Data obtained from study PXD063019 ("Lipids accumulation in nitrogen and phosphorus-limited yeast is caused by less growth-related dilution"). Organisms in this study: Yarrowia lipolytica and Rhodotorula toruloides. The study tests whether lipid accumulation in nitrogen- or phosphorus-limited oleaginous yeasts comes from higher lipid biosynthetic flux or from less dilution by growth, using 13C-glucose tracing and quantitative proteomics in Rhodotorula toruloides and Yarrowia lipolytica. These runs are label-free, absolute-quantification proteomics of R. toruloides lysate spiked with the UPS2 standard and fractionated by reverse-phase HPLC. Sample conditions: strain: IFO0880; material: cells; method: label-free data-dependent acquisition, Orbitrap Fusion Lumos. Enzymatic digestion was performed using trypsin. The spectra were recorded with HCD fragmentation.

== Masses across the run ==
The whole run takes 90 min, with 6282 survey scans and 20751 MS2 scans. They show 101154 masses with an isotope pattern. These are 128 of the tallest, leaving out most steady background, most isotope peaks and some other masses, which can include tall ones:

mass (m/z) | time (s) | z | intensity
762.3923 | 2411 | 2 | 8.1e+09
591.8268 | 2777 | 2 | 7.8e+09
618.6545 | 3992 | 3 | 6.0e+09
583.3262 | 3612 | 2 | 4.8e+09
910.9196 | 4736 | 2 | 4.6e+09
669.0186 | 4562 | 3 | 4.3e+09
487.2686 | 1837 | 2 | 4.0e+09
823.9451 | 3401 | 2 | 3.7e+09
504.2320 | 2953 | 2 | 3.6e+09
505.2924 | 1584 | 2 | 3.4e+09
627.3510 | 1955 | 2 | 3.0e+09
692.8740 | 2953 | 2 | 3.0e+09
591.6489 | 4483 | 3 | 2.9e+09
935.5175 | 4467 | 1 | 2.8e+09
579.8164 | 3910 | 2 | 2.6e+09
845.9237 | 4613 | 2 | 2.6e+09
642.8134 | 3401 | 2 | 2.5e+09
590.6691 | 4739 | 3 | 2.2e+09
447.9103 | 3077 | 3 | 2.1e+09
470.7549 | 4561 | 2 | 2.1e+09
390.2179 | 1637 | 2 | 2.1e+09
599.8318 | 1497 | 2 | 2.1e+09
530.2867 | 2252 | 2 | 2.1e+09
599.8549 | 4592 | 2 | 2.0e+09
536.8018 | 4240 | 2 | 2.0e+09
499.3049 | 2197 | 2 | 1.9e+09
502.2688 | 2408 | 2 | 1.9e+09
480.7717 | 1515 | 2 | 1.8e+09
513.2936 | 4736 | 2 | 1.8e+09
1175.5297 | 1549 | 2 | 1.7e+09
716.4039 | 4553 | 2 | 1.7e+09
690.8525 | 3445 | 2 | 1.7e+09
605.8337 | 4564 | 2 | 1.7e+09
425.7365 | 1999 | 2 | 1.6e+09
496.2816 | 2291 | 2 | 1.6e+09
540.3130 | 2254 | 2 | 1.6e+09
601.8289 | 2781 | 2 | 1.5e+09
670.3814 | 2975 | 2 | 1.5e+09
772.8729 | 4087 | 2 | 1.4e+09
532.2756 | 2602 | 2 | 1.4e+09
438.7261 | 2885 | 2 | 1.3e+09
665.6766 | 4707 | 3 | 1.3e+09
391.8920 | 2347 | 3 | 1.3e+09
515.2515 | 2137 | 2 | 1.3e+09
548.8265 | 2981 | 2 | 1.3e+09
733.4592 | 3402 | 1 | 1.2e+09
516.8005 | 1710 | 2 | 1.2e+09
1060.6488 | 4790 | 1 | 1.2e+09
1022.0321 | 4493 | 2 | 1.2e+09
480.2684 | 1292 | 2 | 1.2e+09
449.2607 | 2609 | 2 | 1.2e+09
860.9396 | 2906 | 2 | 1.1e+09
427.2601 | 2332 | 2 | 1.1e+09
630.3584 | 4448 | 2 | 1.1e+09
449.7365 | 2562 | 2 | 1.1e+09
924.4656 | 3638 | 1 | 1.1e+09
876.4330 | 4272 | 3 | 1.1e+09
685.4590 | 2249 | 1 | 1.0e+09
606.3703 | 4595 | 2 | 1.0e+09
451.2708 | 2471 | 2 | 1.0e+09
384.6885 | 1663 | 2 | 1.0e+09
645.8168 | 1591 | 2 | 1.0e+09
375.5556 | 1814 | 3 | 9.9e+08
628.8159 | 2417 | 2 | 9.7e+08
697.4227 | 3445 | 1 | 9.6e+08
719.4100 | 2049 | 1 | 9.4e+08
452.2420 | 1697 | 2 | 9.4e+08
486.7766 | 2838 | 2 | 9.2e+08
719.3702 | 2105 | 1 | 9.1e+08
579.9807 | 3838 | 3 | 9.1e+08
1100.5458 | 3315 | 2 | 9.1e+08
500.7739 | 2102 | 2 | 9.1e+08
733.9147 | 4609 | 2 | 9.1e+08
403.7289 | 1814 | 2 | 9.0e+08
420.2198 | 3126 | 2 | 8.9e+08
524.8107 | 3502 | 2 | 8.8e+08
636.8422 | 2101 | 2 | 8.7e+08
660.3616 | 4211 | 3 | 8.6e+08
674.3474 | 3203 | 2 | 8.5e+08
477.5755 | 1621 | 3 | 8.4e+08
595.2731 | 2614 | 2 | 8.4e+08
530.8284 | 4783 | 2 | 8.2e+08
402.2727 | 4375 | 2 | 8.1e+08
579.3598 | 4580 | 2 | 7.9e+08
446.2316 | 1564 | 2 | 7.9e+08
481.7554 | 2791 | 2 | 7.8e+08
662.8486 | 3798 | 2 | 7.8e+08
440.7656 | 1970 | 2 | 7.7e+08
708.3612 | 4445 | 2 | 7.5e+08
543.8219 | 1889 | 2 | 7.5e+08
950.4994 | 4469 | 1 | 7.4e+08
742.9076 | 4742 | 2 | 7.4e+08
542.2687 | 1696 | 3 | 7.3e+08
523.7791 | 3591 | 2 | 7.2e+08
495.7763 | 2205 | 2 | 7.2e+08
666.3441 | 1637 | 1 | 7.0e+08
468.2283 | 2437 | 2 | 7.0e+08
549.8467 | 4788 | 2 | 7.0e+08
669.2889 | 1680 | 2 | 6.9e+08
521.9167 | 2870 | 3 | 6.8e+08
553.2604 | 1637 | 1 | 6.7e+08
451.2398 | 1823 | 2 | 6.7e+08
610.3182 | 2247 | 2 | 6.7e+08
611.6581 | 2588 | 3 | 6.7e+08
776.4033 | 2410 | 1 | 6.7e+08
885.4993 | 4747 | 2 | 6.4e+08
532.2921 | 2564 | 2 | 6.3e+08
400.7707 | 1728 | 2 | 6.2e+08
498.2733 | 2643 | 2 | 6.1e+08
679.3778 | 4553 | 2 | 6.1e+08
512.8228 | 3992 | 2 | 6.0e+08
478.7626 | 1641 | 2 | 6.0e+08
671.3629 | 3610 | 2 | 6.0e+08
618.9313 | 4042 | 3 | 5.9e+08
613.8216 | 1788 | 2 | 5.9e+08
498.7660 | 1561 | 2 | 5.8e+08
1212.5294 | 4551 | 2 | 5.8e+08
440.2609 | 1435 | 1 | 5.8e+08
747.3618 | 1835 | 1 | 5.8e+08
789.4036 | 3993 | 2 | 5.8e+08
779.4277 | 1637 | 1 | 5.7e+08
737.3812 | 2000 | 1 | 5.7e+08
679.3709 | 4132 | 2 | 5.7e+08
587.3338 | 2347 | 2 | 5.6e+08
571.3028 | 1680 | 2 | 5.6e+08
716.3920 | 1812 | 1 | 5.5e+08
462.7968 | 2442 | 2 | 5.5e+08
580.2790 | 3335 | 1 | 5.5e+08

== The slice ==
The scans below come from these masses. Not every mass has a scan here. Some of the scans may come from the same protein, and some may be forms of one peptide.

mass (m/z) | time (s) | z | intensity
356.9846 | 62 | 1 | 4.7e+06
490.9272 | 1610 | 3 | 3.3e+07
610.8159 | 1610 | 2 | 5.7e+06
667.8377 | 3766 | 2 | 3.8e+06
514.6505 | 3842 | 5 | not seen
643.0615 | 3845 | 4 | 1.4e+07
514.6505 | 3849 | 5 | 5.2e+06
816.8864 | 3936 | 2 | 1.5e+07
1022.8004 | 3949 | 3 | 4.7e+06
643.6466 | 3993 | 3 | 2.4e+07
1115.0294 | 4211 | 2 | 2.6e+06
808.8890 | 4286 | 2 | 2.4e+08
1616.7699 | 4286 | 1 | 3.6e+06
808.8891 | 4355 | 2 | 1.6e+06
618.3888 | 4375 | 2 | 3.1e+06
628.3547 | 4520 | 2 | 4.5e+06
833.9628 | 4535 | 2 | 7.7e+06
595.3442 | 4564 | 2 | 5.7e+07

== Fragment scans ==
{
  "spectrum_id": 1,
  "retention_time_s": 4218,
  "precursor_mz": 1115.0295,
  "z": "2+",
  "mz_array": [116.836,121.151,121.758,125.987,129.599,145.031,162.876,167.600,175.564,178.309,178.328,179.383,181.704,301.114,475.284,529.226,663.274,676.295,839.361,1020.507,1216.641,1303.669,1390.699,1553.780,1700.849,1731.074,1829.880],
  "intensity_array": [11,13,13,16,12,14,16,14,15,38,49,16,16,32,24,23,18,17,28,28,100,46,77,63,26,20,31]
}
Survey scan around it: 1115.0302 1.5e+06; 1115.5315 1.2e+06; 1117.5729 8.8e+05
Explained peaks: nothing assigned
Call: no confident match

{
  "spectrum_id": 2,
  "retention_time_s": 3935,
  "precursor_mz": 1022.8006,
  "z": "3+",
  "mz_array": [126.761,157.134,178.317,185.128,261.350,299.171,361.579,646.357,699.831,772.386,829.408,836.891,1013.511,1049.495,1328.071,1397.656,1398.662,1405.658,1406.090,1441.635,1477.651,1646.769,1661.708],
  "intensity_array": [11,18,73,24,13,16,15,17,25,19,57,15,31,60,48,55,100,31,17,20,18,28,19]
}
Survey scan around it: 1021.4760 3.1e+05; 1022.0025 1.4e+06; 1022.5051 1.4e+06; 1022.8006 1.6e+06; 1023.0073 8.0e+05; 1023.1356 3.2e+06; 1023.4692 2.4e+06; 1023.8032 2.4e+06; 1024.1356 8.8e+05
Explained peaks:
y7: 772.386
y8 +G: 829.408
y10 +GY: 1049.495
y13 +TC(nem)V: 1477.651
y24^2: 1328.071
y27^2 +AGV: 1441.635
b2 +LA: 185.128
b14: 1405.658
b17-H2O^2: 836.891
a2: 157.134
int AAGV: 299.171
Call: LAAGVAADVGHC(nem)NTPSTC(nem)VGYGPENDGLK, 0.90

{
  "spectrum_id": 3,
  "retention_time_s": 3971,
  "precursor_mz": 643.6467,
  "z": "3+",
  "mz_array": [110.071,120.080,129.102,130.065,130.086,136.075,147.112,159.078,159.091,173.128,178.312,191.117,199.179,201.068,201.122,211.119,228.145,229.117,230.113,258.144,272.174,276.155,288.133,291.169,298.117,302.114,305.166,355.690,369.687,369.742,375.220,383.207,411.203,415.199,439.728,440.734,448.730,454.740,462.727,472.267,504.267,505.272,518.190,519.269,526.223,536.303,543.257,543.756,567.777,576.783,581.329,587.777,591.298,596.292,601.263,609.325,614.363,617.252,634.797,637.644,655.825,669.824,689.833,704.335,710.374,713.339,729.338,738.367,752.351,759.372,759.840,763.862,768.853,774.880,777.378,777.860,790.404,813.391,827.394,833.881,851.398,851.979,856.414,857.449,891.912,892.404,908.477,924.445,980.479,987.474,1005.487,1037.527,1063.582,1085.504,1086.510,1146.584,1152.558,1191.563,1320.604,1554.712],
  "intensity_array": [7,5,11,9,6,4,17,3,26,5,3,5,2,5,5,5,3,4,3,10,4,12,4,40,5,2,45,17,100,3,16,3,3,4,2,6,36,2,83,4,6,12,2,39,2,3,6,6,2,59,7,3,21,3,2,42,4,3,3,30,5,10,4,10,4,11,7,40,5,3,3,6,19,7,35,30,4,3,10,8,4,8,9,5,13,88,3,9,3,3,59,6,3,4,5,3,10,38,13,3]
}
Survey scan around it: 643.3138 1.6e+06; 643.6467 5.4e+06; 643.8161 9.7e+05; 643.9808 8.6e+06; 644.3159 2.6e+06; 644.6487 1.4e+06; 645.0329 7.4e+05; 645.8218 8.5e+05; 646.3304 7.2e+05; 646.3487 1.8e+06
Explained peaks:
y1 +K: 147.112
y2 +E: 276.155
y4 +EV: 504.267
y5 +S: 591.298
y6 +W: 777.378
y7 +D: 892.404
y8 +L: 1005.487
y9 +W: 1191.563
y9^2: 596.292
y10 +E: 1320.604
y11^2 +H: 729.338
y13^2 +FP: 851.398
b2 +AR: 228.145
b4 +FP: 472.267
b5 +H: 609.325
b5^2: 305.166
b6 +E: 738.367
b6^2: 369.687
b7 +W: 924.445
b7^2: 462.727
b8 +L: 1037.527
b8^2: 519.269
b9 +D: 1152.558
b9^2: 576.783
b10^2 +W: 669.824
b11^2 +S: 713.339
b12 +E: 1554.712
b12^2: 777.860
b13^2 +V: 827.394
b14^2 +E: 891.912
y1-H2O: 129.102
y1-NH3: 130.086
y2-H2O: 258.144
y6-H2O: 759.372
y8-H2O: 987.474
y9-NH3^2: 587.777
b2-NH3: 211.119
b9-H2O^2: 567.777
b11-H2O^2: 704.335
b12-H2O^2: 768.853
a5: 581.329
a6: 710.374
p-H2O^3: 637.644
int LD-CO: 201.122
int LD: 229.117
int DW: 302.114
int WLD: 415.199
int DWSE: 518.190
immonium H: 110.071
immonium F: 120.080
immonium W: 159.091
Call: ARFPHEWLDWSEVEK, 0.99

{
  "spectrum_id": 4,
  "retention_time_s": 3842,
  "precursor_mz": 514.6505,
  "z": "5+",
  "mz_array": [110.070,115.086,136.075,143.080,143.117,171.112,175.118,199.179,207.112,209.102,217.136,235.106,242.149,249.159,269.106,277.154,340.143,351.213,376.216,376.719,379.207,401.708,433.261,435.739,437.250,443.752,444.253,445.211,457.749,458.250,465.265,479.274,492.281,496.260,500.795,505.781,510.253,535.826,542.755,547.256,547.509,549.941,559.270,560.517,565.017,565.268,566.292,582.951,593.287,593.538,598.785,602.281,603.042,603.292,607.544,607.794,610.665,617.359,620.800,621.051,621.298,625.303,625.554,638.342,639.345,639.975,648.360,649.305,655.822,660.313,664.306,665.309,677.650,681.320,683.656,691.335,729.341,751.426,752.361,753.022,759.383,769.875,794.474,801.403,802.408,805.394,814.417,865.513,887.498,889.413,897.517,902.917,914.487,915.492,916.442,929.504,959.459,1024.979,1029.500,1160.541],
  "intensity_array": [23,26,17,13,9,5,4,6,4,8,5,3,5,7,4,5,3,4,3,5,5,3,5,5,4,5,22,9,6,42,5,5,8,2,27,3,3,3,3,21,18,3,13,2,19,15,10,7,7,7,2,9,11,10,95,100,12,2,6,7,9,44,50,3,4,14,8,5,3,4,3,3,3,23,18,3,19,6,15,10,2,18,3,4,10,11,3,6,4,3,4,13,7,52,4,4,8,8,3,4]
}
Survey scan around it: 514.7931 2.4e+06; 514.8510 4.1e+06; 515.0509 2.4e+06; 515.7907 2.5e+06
Explained peaks:
y1 +R: 175.118
y3 +YV: 437.250
y4 +E: 566.292
y5 +D: 681.320
y6 +A: 752.361
y7 +H: 889.413
y7^2: 445.211
y9^2 +ID: 559.270
y11^2 +PD: 665.309
y15^2: 902.917
y15^3: 602.281
y16^2 +I: 959.459
y16^3: 639.975
y17^2 +M: 1024.979
y17^3: 683.656
y18^3 +H: 729.341
y19^3 +A: 753.022
b2 +AA: 143.080
a2: 115.086
int AGL: 242.149
int AHM: 340.143
int GLAH: 379.207
immonium H: 110.070
immonium Y: 136.075
Call: AAGLAHMISTMRPDIDHADEYVR, 0.99

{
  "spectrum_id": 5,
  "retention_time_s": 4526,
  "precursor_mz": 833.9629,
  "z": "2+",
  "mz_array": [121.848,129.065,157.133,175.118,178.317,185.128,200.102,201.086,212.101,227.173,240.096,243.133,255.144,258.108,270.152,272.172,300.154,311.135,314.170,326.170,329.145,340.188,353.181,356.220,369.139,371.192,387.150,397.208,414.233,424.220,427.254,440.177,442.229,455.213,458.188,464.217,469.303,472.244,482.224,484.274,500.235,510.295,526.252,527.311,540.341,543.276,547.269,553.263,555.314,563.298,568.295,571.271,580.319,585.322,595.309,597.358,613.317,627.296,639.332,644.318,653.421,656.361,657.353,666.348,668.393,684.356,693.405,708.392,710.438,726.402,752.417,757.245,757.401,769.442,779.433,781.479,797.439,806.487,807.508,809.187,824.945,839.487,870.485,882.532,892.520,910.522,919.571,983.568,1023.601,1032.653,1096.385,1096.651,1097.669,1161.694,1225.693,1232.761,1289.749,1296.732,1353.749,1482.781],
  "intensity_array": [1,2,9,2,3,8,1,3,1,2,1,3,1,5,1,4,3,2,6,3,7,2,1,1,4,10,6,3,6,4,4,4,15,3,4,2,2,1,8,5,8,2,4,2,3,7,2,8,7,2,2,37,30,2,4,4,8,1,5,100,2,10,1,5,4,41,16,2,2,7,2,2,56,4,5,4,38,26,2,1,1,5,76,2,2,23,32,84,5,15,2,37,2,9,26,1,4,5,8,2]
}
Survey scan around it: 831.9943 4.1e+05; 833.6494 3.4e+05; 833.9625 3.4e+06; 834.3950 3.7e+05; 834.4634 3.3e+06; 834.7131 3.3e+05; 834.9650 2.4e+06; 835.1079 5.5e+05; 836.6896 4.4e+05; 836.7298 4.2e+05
Explained peaks:
y1 +R: 175.118
y2 +P: 272.172
y5 +AGM(ox): 547.269
y6 +P: 644.318
y7 +I: 757.401
y8 +I: 870.485
y9 +I: 983.568
y10 +I: 1096.651
y11 +E: 1225.693
y12 +A: 1296.732
y13 +G: 1353.749
b2 +AL: 185.128
b3 +E: 314.170
b4 +G: 371.192
b5 +A: 442.229
b6 +E: 571.271
b7 +I: 684.356
b8 +I: 797.439
b9 +I: 910.522
b10 +I: 1023.601
y2-NH3: 255.144
y6-CH4SO: 580.319
y6-NH3: 627.296
y7-CH4SO: 693.405
y8-CH4SO: 806.487
y9-CH4SO: 919.571
y10-CH4SO: 1032.653
y11-CH4SO: 1161.694
y13-CH4SO: 1289.749
b4-H2O: 353.181
b5-H2O: 424.220
b6-H2O: 553.263
b7-H2O: 666.348
b8-H2O: 779.433
b9-H2O: 892.520
a2: 157.133
a5: 414.233
a6: 543.276
a7: 656.361
a8: 769.442
a9: 882.532
int GA: 129.065
int AE: 201.086
int II: 227.173
int EGA-H2O: 240.096
int LE: 243.133
int EGA: 258.108
int LEG: 300.154
int EII: 356.220
int EGAE: 387.150
int AEII: 427.254
int EIII: 469.303
Call: ALEGAEIIIIPAGM(ox)PR, 0.99

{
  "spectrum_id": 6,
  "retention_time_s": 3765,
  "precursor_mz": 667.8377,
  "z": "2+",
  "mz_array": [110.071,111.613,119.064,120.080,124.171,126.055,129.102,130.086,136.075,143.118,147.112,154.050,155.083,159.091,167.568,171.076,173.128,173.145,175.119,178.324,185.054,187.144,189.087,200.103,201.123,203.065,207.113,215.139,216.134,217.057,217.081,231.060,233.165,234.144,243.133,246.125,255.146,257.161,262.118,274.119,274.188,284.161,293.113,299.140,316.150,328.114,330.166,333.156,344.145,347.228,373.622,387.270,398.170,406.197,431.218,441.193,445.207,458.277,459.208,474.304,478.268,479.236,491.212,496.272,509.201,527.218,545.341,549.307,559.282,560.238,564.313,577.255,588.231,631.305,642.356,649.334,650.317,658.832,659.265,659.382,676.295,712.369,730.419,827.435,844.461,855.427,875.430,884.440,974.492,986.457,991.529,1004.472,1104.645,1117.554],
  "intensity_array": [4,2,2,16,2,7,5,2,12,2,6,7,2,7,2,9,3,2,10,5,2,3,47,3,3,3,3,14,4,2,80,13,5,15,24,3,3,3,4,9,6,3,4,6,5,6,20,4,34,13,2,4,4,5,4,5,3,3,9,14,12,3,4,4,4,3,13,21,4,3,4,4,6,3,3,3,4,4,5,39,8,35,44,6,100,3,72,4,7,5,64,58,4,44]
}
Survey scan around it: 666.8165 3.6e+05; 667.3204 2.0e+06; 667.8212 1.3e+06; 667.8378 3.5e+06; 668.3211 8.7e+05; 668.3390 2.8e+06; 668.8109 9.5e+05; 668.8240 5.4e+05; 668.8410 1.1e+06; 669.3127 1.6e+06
Explained peaks:
y1 +R: 175.119
y2 +V: 274.188
y3 +I: 387.270
y4 +S: 474.304
y5 +A: 545.341
y6 +N: 659.382
y7 +A: 730.419
y8 +N: 844.461
y9 +F: 991.529
y9^2: 496.272
b2 +DD: 231.060
b3 +L: 344.145
b4 +F: 491.212
b6 +NA: 676.295
y2-NH3: 257.161
y6-NH3: 642.356
y8-NH3: 827.435
b5-NH3: 588.231
b6-NH3: 659.265
a2: 203.065
a3: 316.150
p-H2O^2: 658.832
int FNA: 333.156
immonium F: 120.080
Call: DDLFNANASIVR, 0.99

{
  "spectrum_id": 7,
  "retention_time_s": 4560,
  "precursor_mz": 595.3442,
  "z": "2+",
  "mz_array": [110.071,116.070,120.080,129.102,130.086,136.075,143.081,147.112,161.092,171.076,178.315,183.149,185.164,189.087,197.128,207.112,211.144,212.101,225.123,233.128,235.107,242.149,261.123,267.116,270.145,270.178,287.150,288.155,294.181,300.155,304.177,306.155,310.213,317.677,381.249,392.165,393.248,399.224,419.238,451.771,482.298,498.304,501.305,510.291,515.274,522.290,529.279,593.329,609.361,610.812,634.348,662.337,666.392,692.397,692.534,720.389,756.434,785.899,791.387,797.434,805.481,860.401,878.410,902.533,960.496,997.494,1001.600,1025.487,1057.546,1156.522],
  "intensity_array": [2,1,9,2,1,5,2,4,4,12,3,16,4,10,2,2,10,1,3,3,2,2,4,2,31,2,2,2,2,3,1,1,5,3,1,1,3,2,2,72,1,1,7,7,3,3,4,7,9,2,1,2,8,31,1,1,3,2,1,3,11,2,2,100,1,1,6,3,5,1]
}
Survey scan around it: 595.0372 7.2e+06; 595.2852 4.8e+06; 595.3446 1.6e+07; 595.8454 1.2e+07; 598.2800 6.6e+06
Explained peaks:
y1 +K: 147.112
y2 +F: 294.181
y3 +V: 393.248
y4 +E: 522.290
y5 +A: 593.329
y6 +V: 692.397
y7 +I: 805.481
y8 +P: 902.533
y8^2: 451.771
y9 +V: 1001.600
y9^2: 501.305
b2 +ST: 189.087
b3 +V: 288.155
b8: 797.434
y1-H2O: 129.102
y1-NH3: 130.086
b2-H2O: 171.076
b3-H2O: 270.145
a2: 161.092
int PI-CO: 183.149
int VP: 197.128
int PI: 211.144
int VAE: 300.155
int VPI: 310.213
int PIVA: 381.249
int VAEV: 399.224
int PIVAE: 510.291
int PIVAEV: 609.361
immonium F: 120.080
Call: STVPIVAEVFK, 0.99

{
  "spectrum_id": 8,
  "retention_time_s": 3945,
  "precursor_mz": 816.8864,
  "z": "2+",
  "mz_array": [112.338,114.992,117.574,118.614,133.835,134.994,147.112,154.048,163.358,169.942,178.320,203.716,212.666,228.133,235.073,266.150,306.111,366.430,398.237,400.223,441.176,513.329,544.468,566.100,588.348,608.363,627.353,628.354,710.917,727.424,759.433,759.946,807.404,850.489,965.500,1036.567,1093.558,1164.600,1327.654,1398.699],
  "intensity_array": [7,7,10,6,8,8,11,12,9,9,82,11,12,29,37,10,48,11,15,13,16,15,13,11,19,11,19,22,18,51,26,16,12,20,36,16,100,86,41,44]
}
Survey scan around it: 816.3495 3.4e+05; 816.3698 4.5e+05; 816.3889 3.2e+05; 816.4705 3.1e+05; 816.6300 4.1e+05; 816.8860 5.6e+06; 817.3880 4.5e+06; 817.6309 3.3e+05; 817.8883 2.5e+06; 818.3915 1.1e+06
Explained peaks:
y8: 965.500
y10 +GA: 1093.558
y11 +A: 1164.600
y12 +Y: 1327.654
y13 +A: 1398.699
b2 +SM(ox): 235.073
b3 +A: 306.111
Call: SM(ox)AYAGADFTNSLLR, 0.90

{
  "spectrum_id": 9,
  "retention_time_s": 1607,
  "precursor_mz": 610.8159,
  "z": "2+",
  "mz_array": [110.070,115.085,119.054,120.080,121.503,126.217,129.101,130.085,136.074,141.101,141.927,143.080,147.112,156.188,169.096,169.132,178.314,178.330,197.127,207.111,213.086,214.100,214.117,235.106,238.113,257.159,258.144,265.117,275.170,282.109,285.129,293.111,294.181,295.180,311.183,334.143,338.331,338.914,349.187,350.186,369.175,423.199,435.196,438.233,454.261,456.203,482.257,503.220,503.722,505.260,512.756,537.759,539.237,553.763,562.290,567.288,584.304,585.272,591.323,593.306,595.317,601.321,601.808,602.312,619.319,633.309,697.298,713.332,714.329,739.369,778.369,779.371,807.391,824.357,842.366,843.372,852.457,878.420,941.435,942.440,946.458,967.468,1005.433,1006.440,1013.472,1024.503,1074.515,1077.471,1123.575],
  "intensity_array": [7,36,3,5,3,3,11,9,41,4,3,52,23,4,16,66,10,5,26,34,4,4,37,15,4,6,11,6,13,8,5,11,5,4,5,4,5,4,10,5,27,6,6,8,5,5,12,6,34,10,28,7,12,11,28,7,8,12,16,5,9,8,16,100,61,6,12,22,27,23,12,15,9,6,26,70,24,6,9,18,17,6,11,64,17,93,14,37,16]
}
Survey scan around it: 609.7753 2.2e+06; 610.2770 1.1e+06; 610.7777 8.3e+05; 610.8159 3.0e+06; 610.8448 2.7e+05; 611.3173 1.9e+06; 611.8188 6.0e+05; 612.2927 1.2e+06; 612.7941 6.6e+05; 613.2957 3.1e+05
Explained peaks:
y1 +K: 147.112
y2 +Q: 275.170
y4 +TE: 505.260
y5 +P: 602.312
y6 +H: 739.369
y7 +L: 852.457
y8 +D: 967.468
y9 +G: 1024.503
y9^2: 512.756
y10 +V: 1123.575
y10^2: 562.290
b2 +PV: 197.127
b4 +GD: 369.175
b5 +L: 482.257
b6 +H: 619.319
b9 +PTE: 946.458
b10 +Q: 1074.515
b10^2: 537.759
y1-H2O: 129.101
y1-NH3: 130.085
y2-H2O: 257.159
y2-NH3: 258.144
y5-H2O: 584.304
a2: 169.132
a5: 454.261
a6: 591.323
p-H2O^2: 601.808
int GDLH: 423.199
immonium H: 110.070
Call: PVGDLHPTEQK, 0.99

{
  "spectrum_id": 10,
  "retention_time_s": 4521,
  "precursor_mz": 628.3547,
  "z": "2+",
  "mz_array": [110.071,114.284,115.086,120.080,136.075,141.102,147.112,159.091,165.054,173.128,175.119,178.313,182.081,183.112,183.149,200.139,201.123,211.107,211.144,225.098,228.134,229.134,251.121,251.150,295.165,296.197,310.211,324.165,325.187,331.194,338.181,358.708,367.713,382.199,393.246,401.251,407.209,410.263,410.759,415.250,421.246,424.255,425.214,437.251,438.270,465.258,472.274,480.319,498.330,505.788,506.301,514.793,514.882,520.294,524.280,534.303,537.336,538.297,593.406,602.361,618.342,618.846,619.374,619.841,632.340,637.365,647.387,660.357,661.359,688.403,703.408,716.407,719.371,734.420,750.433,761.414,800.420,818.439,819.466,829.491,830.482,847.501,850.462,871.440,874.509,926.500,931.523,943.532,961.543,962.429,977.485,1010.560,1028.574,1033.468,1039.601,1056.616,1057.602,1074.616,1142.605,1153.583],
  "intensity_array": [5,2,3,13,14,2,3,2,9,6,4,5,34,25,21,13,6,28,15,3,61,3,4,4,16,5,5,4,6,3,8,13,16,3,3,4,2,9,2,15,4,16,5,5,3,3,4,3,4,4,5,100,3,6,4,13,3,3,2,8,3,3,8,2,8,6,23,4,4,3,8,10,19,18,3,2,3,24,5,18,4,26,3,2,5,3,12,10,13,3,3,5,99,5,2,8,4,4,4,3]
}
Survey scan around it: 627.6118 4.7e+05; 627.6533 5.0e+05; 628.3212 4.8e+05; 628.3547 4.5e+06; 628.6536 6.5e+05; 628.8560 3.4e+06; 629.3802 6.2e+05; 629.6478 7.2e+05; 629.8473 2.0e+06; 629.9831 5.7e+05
Explained peaks:
y1 +Y: 182.081
y2 +L: 295.165
y3 +S: 382.199
y5 +HL: 632.340
y6 +S: 719.371
y7 +V: 818.439
y8 +L: 931.523
y9 +P: 1028.574
y9^2: 514.793
b2 +LN: 228.134
b3 +P: 325.187
b4 +L: 438.270
b5 +V: 537.336
b8 +SHL: 874.509
b9 +S: 961.543
y7-H2O: 800.420
y9-H2O: 1010.560
y9-H2O^2: 505.788
b2-NH3: 211.107
b4-NH3: 421.246
b9-H2O: 943.532
b9-H2O^2: 472.274
b10-H2O: 1056.616
b10-NH3: 1057.602
a2: 200.139
p-NH3^2: 619.841
int LS-CO: 173.128
int LS-H2O: 183.112
int PL-CO: 183.149
int LS: 201.123
int PL: 211.144
int SH: 225.098
int HL: 251.150
int PLV: 310.211
int VSH: 324.165
int SHL: 338.181
int NPLV: 424.255
int SHLS: 425.214
int LVSH: 437.251
int PLVSH: 534.303
int PLVSHL: 647.387
immonium H: 110.071
immonium Y: 136.075
Call: LNPLVSHLSLY, 0.99

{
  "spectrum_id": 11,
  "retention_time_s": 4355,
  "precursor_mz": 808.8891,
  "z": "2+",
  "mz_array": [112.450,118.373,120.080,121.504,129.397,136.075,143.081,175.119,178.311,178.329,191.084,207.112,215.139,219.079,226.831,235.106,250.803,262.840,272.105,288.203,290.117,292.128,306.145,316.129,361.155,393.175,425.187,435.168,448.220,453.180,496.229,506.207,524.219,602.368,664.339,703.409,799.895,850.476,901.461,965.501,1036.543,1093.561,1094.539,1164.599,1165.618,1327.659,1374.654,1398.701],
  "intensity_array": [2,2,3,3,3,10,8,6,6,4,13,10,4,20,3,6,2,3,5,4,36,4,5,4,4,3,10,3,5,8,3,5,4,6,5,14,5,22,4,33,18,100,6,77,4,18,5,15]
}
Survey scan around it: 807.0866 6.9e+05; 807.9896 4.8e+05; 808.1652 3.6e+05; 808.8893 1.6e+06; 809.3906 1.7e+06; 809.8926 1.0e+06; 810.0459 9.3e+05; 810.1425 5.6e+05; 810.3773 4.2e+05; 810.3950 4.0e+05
Compared with scan 8, this peptide measures about 15.99 Da lighter. Shared peaks include that scan's y8, y10, y11, y12 and y13. Shifted by that mass: scan 8's b2 to 219.079, b3 to 290.117.
Explained peaks:
y1 +R: 175.119
y2 +L: 288.203
y6: 703.409
y7 +F: 850.476
y8 +D: 965.501
y9 +A: 1036.543
y10 +G: 1093.561
y11 +A: 1164.599
y12 +Y: 1327.659
y12^2: 664.339
y13 +A: 1398.701
b2 +SM: 219.079
b3 +A: 290.117
b4 +Y: 453.180
b5 +A: 524.219
b3-H2O: 272.105
b4-H2O: 435.168
b5-H2O: 506.207
a2: 191.084
a4: 425.187
int AY-CO: 207.112
int AY: 235.106
int YAG: 292.128
int AYA: 306.145
immonium F: 120.080
immonium Y: 136.075
Call: SMAYAGADFTNSLLR, 0.99

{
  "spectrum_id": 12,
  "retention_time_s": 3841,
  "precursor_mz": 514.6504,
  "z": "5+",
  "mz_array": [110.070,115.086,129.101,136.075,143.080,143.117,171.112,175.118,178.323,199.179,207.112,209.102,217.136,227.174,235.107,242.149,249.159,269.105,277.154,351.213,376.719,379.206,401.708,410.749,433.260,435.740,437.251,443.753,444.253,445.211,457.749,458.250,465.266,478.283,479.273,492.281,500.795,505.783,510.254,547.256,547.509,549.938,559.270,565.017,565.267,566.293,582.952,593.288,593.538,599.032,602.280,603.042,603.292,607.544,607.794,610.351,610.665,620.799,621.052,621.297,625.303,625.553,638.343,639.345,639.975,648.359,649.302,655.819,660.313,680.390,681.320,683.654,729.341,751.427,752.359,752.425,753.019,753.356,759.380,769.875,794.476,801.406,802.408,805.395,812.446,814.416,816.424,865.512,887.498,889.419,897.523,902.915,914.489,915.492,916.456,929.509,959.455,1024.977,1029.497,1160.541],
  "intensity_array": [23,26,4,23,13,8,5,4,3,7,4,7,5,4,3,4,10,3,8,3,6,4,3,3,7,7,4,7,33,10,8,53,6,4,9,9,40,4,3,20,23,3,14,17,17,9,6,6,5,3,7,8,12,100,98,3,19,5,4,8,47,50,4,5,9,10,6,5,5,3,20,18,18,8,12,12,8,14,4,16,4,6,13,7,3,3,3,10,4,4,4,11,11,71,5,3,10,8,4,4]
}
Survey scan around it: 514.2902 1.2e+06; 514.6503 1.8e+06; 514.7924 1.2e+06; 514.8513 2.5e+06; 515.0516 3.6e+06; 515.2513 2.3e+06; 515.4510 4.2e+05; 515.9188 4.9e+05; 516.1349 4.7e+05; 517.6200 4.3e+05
Same precursor as scan 4 and at about the same time. Recurring here: scan 4's y15^2, y15^3, y16^2, y16^3, y17^2, y17^3, y18^3 and y19^3.
Explained peaks:
y1 +R: 175.118
y3 +YV: 437.251
y4 +E: 566.293
y5 +D: 681.320
y6 +A: 752.359
y7 +H: 889.419
y7^2: 445.211
y9^2 +ID: 559.270
y15^2: 902.915
y15^3: 602.280
y16^2 +I: 959.455
y16^3: 639.975
y17^2 +M: 1024.977
y17^3: 683.654
y18^3 +H: 729.341
y19^3 +A: 753.019
b2 +AA: 143.080
a2: 115.086
int AGL: 242.149
int GLAH: 379.206
immonium H: 110.070
immonium Y: 136.075
y19^3 iso1: 753.356
Call: AAGLAHMISTMRPDIDHADEYVR, 0.99

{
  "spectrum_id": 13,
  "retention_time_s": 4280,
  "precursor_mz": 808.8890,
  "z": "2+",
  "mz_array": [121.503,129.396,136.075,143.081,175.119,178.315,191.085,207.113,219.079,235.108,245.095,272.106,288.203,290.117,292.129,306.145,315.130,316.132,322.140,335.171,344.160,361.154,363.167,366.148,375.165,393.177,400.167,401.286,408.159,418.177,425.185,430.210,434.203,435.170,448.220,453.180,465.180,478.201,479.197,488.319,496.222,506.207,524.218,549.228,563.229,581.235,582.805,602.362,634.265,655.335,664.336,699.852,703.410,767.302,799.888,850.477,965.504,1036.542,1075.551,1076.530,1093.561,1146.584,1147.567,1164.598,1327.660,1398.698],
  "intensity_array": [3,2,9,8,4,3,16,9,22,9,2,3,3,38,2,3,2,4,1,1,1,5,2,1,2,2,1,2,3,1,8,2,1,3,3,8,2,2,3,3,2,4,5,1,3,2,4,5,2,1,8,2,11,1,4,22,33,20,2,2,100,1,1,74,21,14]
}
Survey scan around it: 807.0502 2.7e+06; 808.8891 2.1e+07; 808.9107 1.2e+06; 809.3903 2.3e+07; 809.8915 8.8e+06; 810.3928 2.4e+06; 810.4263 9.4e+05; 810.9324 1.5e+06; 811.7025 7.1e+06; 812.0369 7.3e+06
The same precursor as scan 11. The peaks in common include that scan's y7, y8, y9, y10, y11, y12, y12^2 and y13.
Explained peaks:
y1 +R: 175.119
y2 +L: 288.203
y3 +L: 401.286
y4 +S: 488.319
y5 +N: 602.362
y6 +T: 703.410
y7 +F: 850.477
y8 +D: 965.504
y9 +A: 1036.542
y10 +G: 1093.561
y11 +A: 1164.598
y11^2: 582.805
y12 +Y: 1327.660
y12^2: 664.336
y13 +A: 1398.698
y13^2: 699.852
b2 +SM: 219.079
b3 +A: 290.117
b4 +Y: 453.180
b5 +A: 524.218
b6 +G: 581.235
b8 +AD: 767.302
y10-H2O: 1075.551
y10-NH3: 1076.530
y11-H2O: 1146.584
y11-NH3: 1147.567
y12-H2O^2: 655.335
b3-H2O: 272.106
b4-H2O: 435.170
b5-H2O: 506.207
b6-H2O: 563.229
b7-H2O: 634.265
a2: 191.085
a4: 425.185
a5: 496.222
p-H2O^2: 799.888
int AY-CO: 207.113
int AY: 235.108
int YAG: 292.129
int AYA: 306.145
int AGAD: 315.130
int FTN: 363.167
int MAY: 366.148
immonium Y: 136.075
Call: SMAYAGADFTNSLLR, 0.99

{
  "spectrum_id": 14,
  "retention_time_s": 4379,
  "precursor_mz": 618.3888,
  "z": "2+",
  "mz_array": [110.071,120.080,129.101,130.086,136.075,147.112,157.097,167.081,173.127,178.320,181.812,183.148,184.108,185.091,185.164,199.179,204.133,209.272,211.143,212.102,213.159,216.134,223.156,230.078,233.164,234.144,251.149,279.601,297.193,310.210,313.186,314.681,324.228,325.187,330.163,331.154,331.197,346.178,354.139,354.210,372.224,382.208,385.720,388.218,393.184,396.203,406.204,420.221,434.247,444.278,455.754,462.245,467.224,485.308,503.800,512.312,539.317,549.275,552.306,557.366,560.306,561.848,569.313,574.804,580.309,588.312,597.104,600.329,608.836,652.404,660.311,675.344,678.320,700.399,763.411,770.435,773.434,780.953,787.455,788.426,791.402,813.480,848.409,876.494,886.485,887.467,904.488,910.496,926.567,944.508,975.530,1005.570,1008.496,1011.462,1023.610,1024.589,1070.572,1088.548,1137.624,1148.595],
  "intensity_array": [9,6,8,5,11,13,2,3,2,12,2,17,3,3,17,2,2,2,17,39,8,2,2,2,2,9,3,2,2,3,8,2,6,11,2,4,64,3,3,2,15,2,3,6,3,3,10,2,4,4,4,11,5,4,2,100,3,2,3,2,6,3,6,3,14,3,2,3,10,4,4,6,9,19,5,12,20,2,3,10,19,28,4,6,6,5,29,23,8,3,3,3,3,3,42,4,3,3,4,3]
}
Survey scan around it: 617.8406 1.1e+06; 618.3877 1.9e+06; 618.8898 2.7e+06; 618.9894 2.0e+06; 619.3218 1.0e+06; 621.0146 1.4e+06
Explained peaks:
y1 +K: 147.112
y2 +G: 204.133
y4 +PA: 372.224
y5 +L: 485.308
y7 +SQ: 700.399
y8 +L: 813.480
y9 +L: 926.567
y10 +P: 1023.610
y10^2: 512.312
y11^2 +V: 561.848
b2 +IV: 213.159
b3 +P: 310.210
y1-H2O: 129.101
y1-NH3: 130.086
y4-H2O: 354.210
y10-NH3^2: 503.800
a2: 185.164
int PLL: 324.228
int PLLSQ: 539.317
int PLLSQL: 652.404
Call: IVPLLSQLPAGK, 0.99

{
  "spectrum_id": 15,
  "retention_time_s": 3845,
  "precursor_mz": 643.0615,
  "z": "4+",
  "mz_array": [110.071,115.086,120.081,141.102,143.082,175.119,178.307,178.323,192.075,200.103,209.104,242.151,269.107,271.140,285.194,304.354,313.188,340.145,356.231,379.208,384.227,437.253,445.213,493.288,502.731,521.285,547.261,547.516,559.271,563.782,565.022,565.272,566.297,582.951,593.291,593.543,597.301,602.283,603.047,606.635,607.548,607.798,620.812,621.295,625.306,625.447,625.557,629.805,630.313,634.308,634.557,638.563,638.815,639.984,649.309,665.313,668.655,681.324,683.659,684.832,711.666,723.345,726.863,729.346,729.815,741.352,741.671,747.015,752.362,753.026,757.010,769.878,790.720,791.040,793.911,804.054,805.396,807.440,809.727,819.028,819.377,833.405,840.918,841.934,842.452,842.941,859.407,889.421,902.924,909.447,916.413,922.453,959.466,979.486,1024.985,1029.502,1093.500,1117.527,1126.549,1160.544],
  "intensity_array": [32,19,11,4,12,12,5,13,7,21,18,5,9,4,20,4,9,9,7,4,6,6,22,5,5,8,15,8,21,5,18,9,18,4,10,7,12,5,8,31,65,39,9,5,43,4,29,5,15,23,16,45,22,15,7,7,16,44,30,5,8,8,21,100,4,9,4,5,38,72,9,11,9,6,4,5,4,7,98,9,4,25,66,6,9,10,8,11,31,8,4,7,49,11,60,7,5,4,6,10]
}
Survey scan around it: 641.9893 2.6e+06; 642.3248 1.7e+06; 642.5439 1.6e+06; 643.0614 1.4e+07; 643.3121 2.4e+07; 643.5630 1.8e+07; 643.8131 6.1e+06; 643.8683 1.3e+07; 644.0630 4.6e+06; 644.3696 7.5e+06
Same neutral mass as scan 4, at another charge and at about the same time. The peaks in common include that scan's y15^2, y15^3, y16^2, y16^3, y17^2, y17^3, y18^3 and y19^3.
Explained peaks:
y1 +R: 175.119
y3 +YV: 437.253
y4 +E: 566.297
y5 +D: 681.324
y6 +A: 752.362
y7 +H: 889.421
y7^2: 445.213
y8^2 +D: 502.731
y9 +I: 1117.527
y9^2: 559.271
y11^2 +PD: 665.313
y14^2 +TMR: 859.407
y15^2 +S: 902.924
y15^3: 602.283
y16^2 +I: 959.466
y16^3: 639.984
y17^2 +M: 1024.985
y17^3: 683.659
y18^3 +H: 729.346
y19^3 +A: 753.026
y20^3 +L: 790.720
y20^4: 593.291
y21^3 +G: 809.727
y21^4: 607.548
y22^3 +A: 833.405
y22^4: 625.306
b2 +AA: 143.082
b3 +G: 200.103
b4 +L: 313.188
b5 +A: 384.227
b6 +H: 521.285
b14^2: 726.863
b16^2 +ID: 840.918
b17^2 +H: 909.447
b17^3: 606.635
b18^3 +A: 630.313
b19^3 +D: 668.655
b20^3 +E: 711.666
a2: 115.086
a4: 285.194
a5: 356.231
a6: 493.288
p-H2O^4: 638.563
p-NH3^4: 638.815
int AH: 209.104
int AGL: 242.151
int HM: 269.107
int AHM: 340.145
int GLAH: 379.208
immonium H: 110.071
y20^4 iso1: 593.543
y21^4 iso1: 607.798
y22^4 iso1: 625.557
Call: AAGLAHMISTMRPDIDHADEYVR, 0.99

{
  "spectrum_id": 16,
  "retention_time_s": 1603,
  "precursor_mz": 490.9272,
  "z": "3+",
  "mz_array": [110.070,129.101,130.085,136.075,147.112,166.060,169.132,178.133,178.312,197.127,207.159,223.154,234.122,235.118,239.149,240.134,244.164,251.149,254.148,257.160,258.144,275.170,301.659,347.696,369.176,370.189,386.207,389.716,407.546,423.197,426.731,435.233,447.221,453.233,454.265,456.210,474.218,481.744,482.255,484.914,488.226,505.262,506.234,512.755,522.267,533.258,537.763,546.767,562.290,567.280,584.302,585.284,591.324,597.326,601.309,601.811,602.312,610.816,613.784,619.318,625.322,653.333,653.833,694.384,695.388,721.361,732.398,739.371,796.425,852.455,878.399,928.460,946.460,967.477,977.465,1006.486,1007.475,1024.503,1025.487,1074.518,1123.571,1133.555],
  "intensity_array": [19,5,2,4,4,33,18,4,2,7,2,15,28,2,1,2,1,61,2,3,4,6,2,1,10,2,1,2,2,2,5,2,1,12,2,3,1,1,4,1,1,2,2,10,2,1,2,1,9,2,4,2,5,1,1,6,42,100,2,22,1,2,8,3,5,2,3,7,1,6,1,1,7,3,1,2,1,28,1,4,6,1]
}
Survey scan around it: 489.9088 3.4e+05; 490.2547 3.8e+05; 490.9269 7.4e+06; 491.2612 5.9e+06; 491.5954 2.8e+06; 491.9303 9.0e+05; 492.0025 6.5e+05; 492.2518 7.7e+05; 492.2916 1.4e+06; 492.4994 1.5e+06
Compared with scan 9, the neutral mass is about 250.14 Da heavier. The two peak together, so the shorter may have broken off the longer in the ion source. Shared peaks include scan 9's y5, y6, y7, y8, y9, y9^2, y10 and y10^2. Shifted by that mass: that scan's b4 to 619.318 (b6 here), b5 to 732.398 (b7 here).
Explained peaks:
y1 +K: 147.112
y2 +Q: 275.170
y4 +TE: 505.262
y5 +P: 602.312
y5^2: 301.659
y6 +H: 739.371
y6^2: 370.189
y7 +L: 852.455
y7^2: 426.731
y8 +D: 967.477
y9 +G: 1024.503
y9^2: 512.755
y10 +V: 1123.571
y10^2: 562.290
y11^2 +P: 610.816
y11^3: 407.546
y12^3 +H: 453.233
b2 +IH: 251.149
b6: 619.318
b7 +L: 732.398
b8^2 +H: 435.233
y1-H2O: 129.101
y1-NH3: 130.085
y2-H2O: 257.160
y2-NH3: 258.144
y3-H2O: 386.207
y5-H2O: 584.302
y5-NH3: 585.284
y6-H2O: 721.361
y9-H2O: 1006.486
y9-NH3: 1007.475
y11-H2O^2: 601.811
b6-H2O: 601.309
b12-H2O^2: 653.833
a2: 223.154
a6: 591.324
int PV-CO: 169.132
int PV: 197.127
int HP: 235.118
int PVG: 254.148
int PVGD: 369.176
int GDLH: 423.197
int PTEQ: 456.210
immonium H: 110.070
Call: IHPVGDLHPTEQK, 0.99

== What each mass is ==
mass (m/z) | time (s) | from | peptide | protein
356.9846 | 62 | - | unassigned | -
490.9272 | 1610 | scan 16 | IHPVGDLHPTEQK | malate dehydrogenase (A0A0K3CQJ5)
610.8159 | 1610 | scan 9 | PVGDLHPTEQK | malate dehydrogenase (A0A0K3CQJ5)
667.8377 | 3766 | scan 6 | DDLFNANASIVR | malate dehydrogenase (A0A0K3CQJ5)
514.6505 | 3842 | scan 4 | AAGLAHMISTMRPDIDHADEYVR | Small nuclear ribonucleoprotein (A0A511KDF1)
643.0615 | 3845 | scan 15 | AAGLAHMISTMRPDIDHADEYVR | Small nuclear ribonucleoprotein (A0A511KDF1)
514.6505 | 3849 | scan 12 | AAGLAHMISTMRPDIDHADEYVR | Small nuclear ribonucleoprotein (A0A511KDF1)
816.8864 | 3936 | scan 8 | SM(ox)AYAGADFTNSLLR | malate dehydrogenase (A0A0K3CQJ5)
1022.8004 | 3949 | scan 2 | LAAGVAADVGHC(nem)NTPSTC(nem)VGYGPENDGLK | malate dehydrogenase (A0A0K3CQJ5)
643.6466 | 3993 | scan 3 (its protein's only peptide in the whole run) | ARFPHEWLDWSEVEK | RHTO0S11e03136g1_1 (A0A061BFB0) (rests on one peptide)
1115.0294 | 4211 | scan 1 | unassigned | -
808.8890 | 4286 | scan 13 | SMAYAGADFTNSLLR | malate dehydrogenase (A0A0K3CQJ5)
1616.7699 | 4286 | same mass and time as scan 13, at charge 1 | SMAYAGADFTNSLLR | malate dehydrogenase (A0A0K3CQJ5)
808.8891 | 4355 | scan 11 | SMAYAGADFTNSLLR | malate dehydrogenase (A0A0K3CQJ5)
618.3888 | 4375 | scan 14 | IVPLLSQLPAGK | malate dehydrogenase (A0A0K3CQJ5)
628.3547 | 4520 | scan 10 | LNPLVSHLSLY | malate dehydrogenase (A0A0K3CQJ5)
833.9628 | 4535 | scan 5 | ALEGAEIIIIPAGM(ox)PR | malate dehydrogenase (A0A0K3CQJ5)
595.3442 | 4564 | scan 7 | STVPIVAEVFK | malate dehydrogenase (A0A0K3CQJ5)

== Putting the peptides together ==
- Scans 2, 5, 6, 7, 8, 9, 10, 11, 13, 14 and 16: 9 peptides of malate dehydrogenase (FGENESH: predicted gene_15.109, A0A0K3CQJ5). These scans cover residues 2130-2140, 2144-2172, 2174-2189, 2196-2207, 2231-2241, 2290-2301, 2338-2352 and 2394-2406 of its 2428 residues.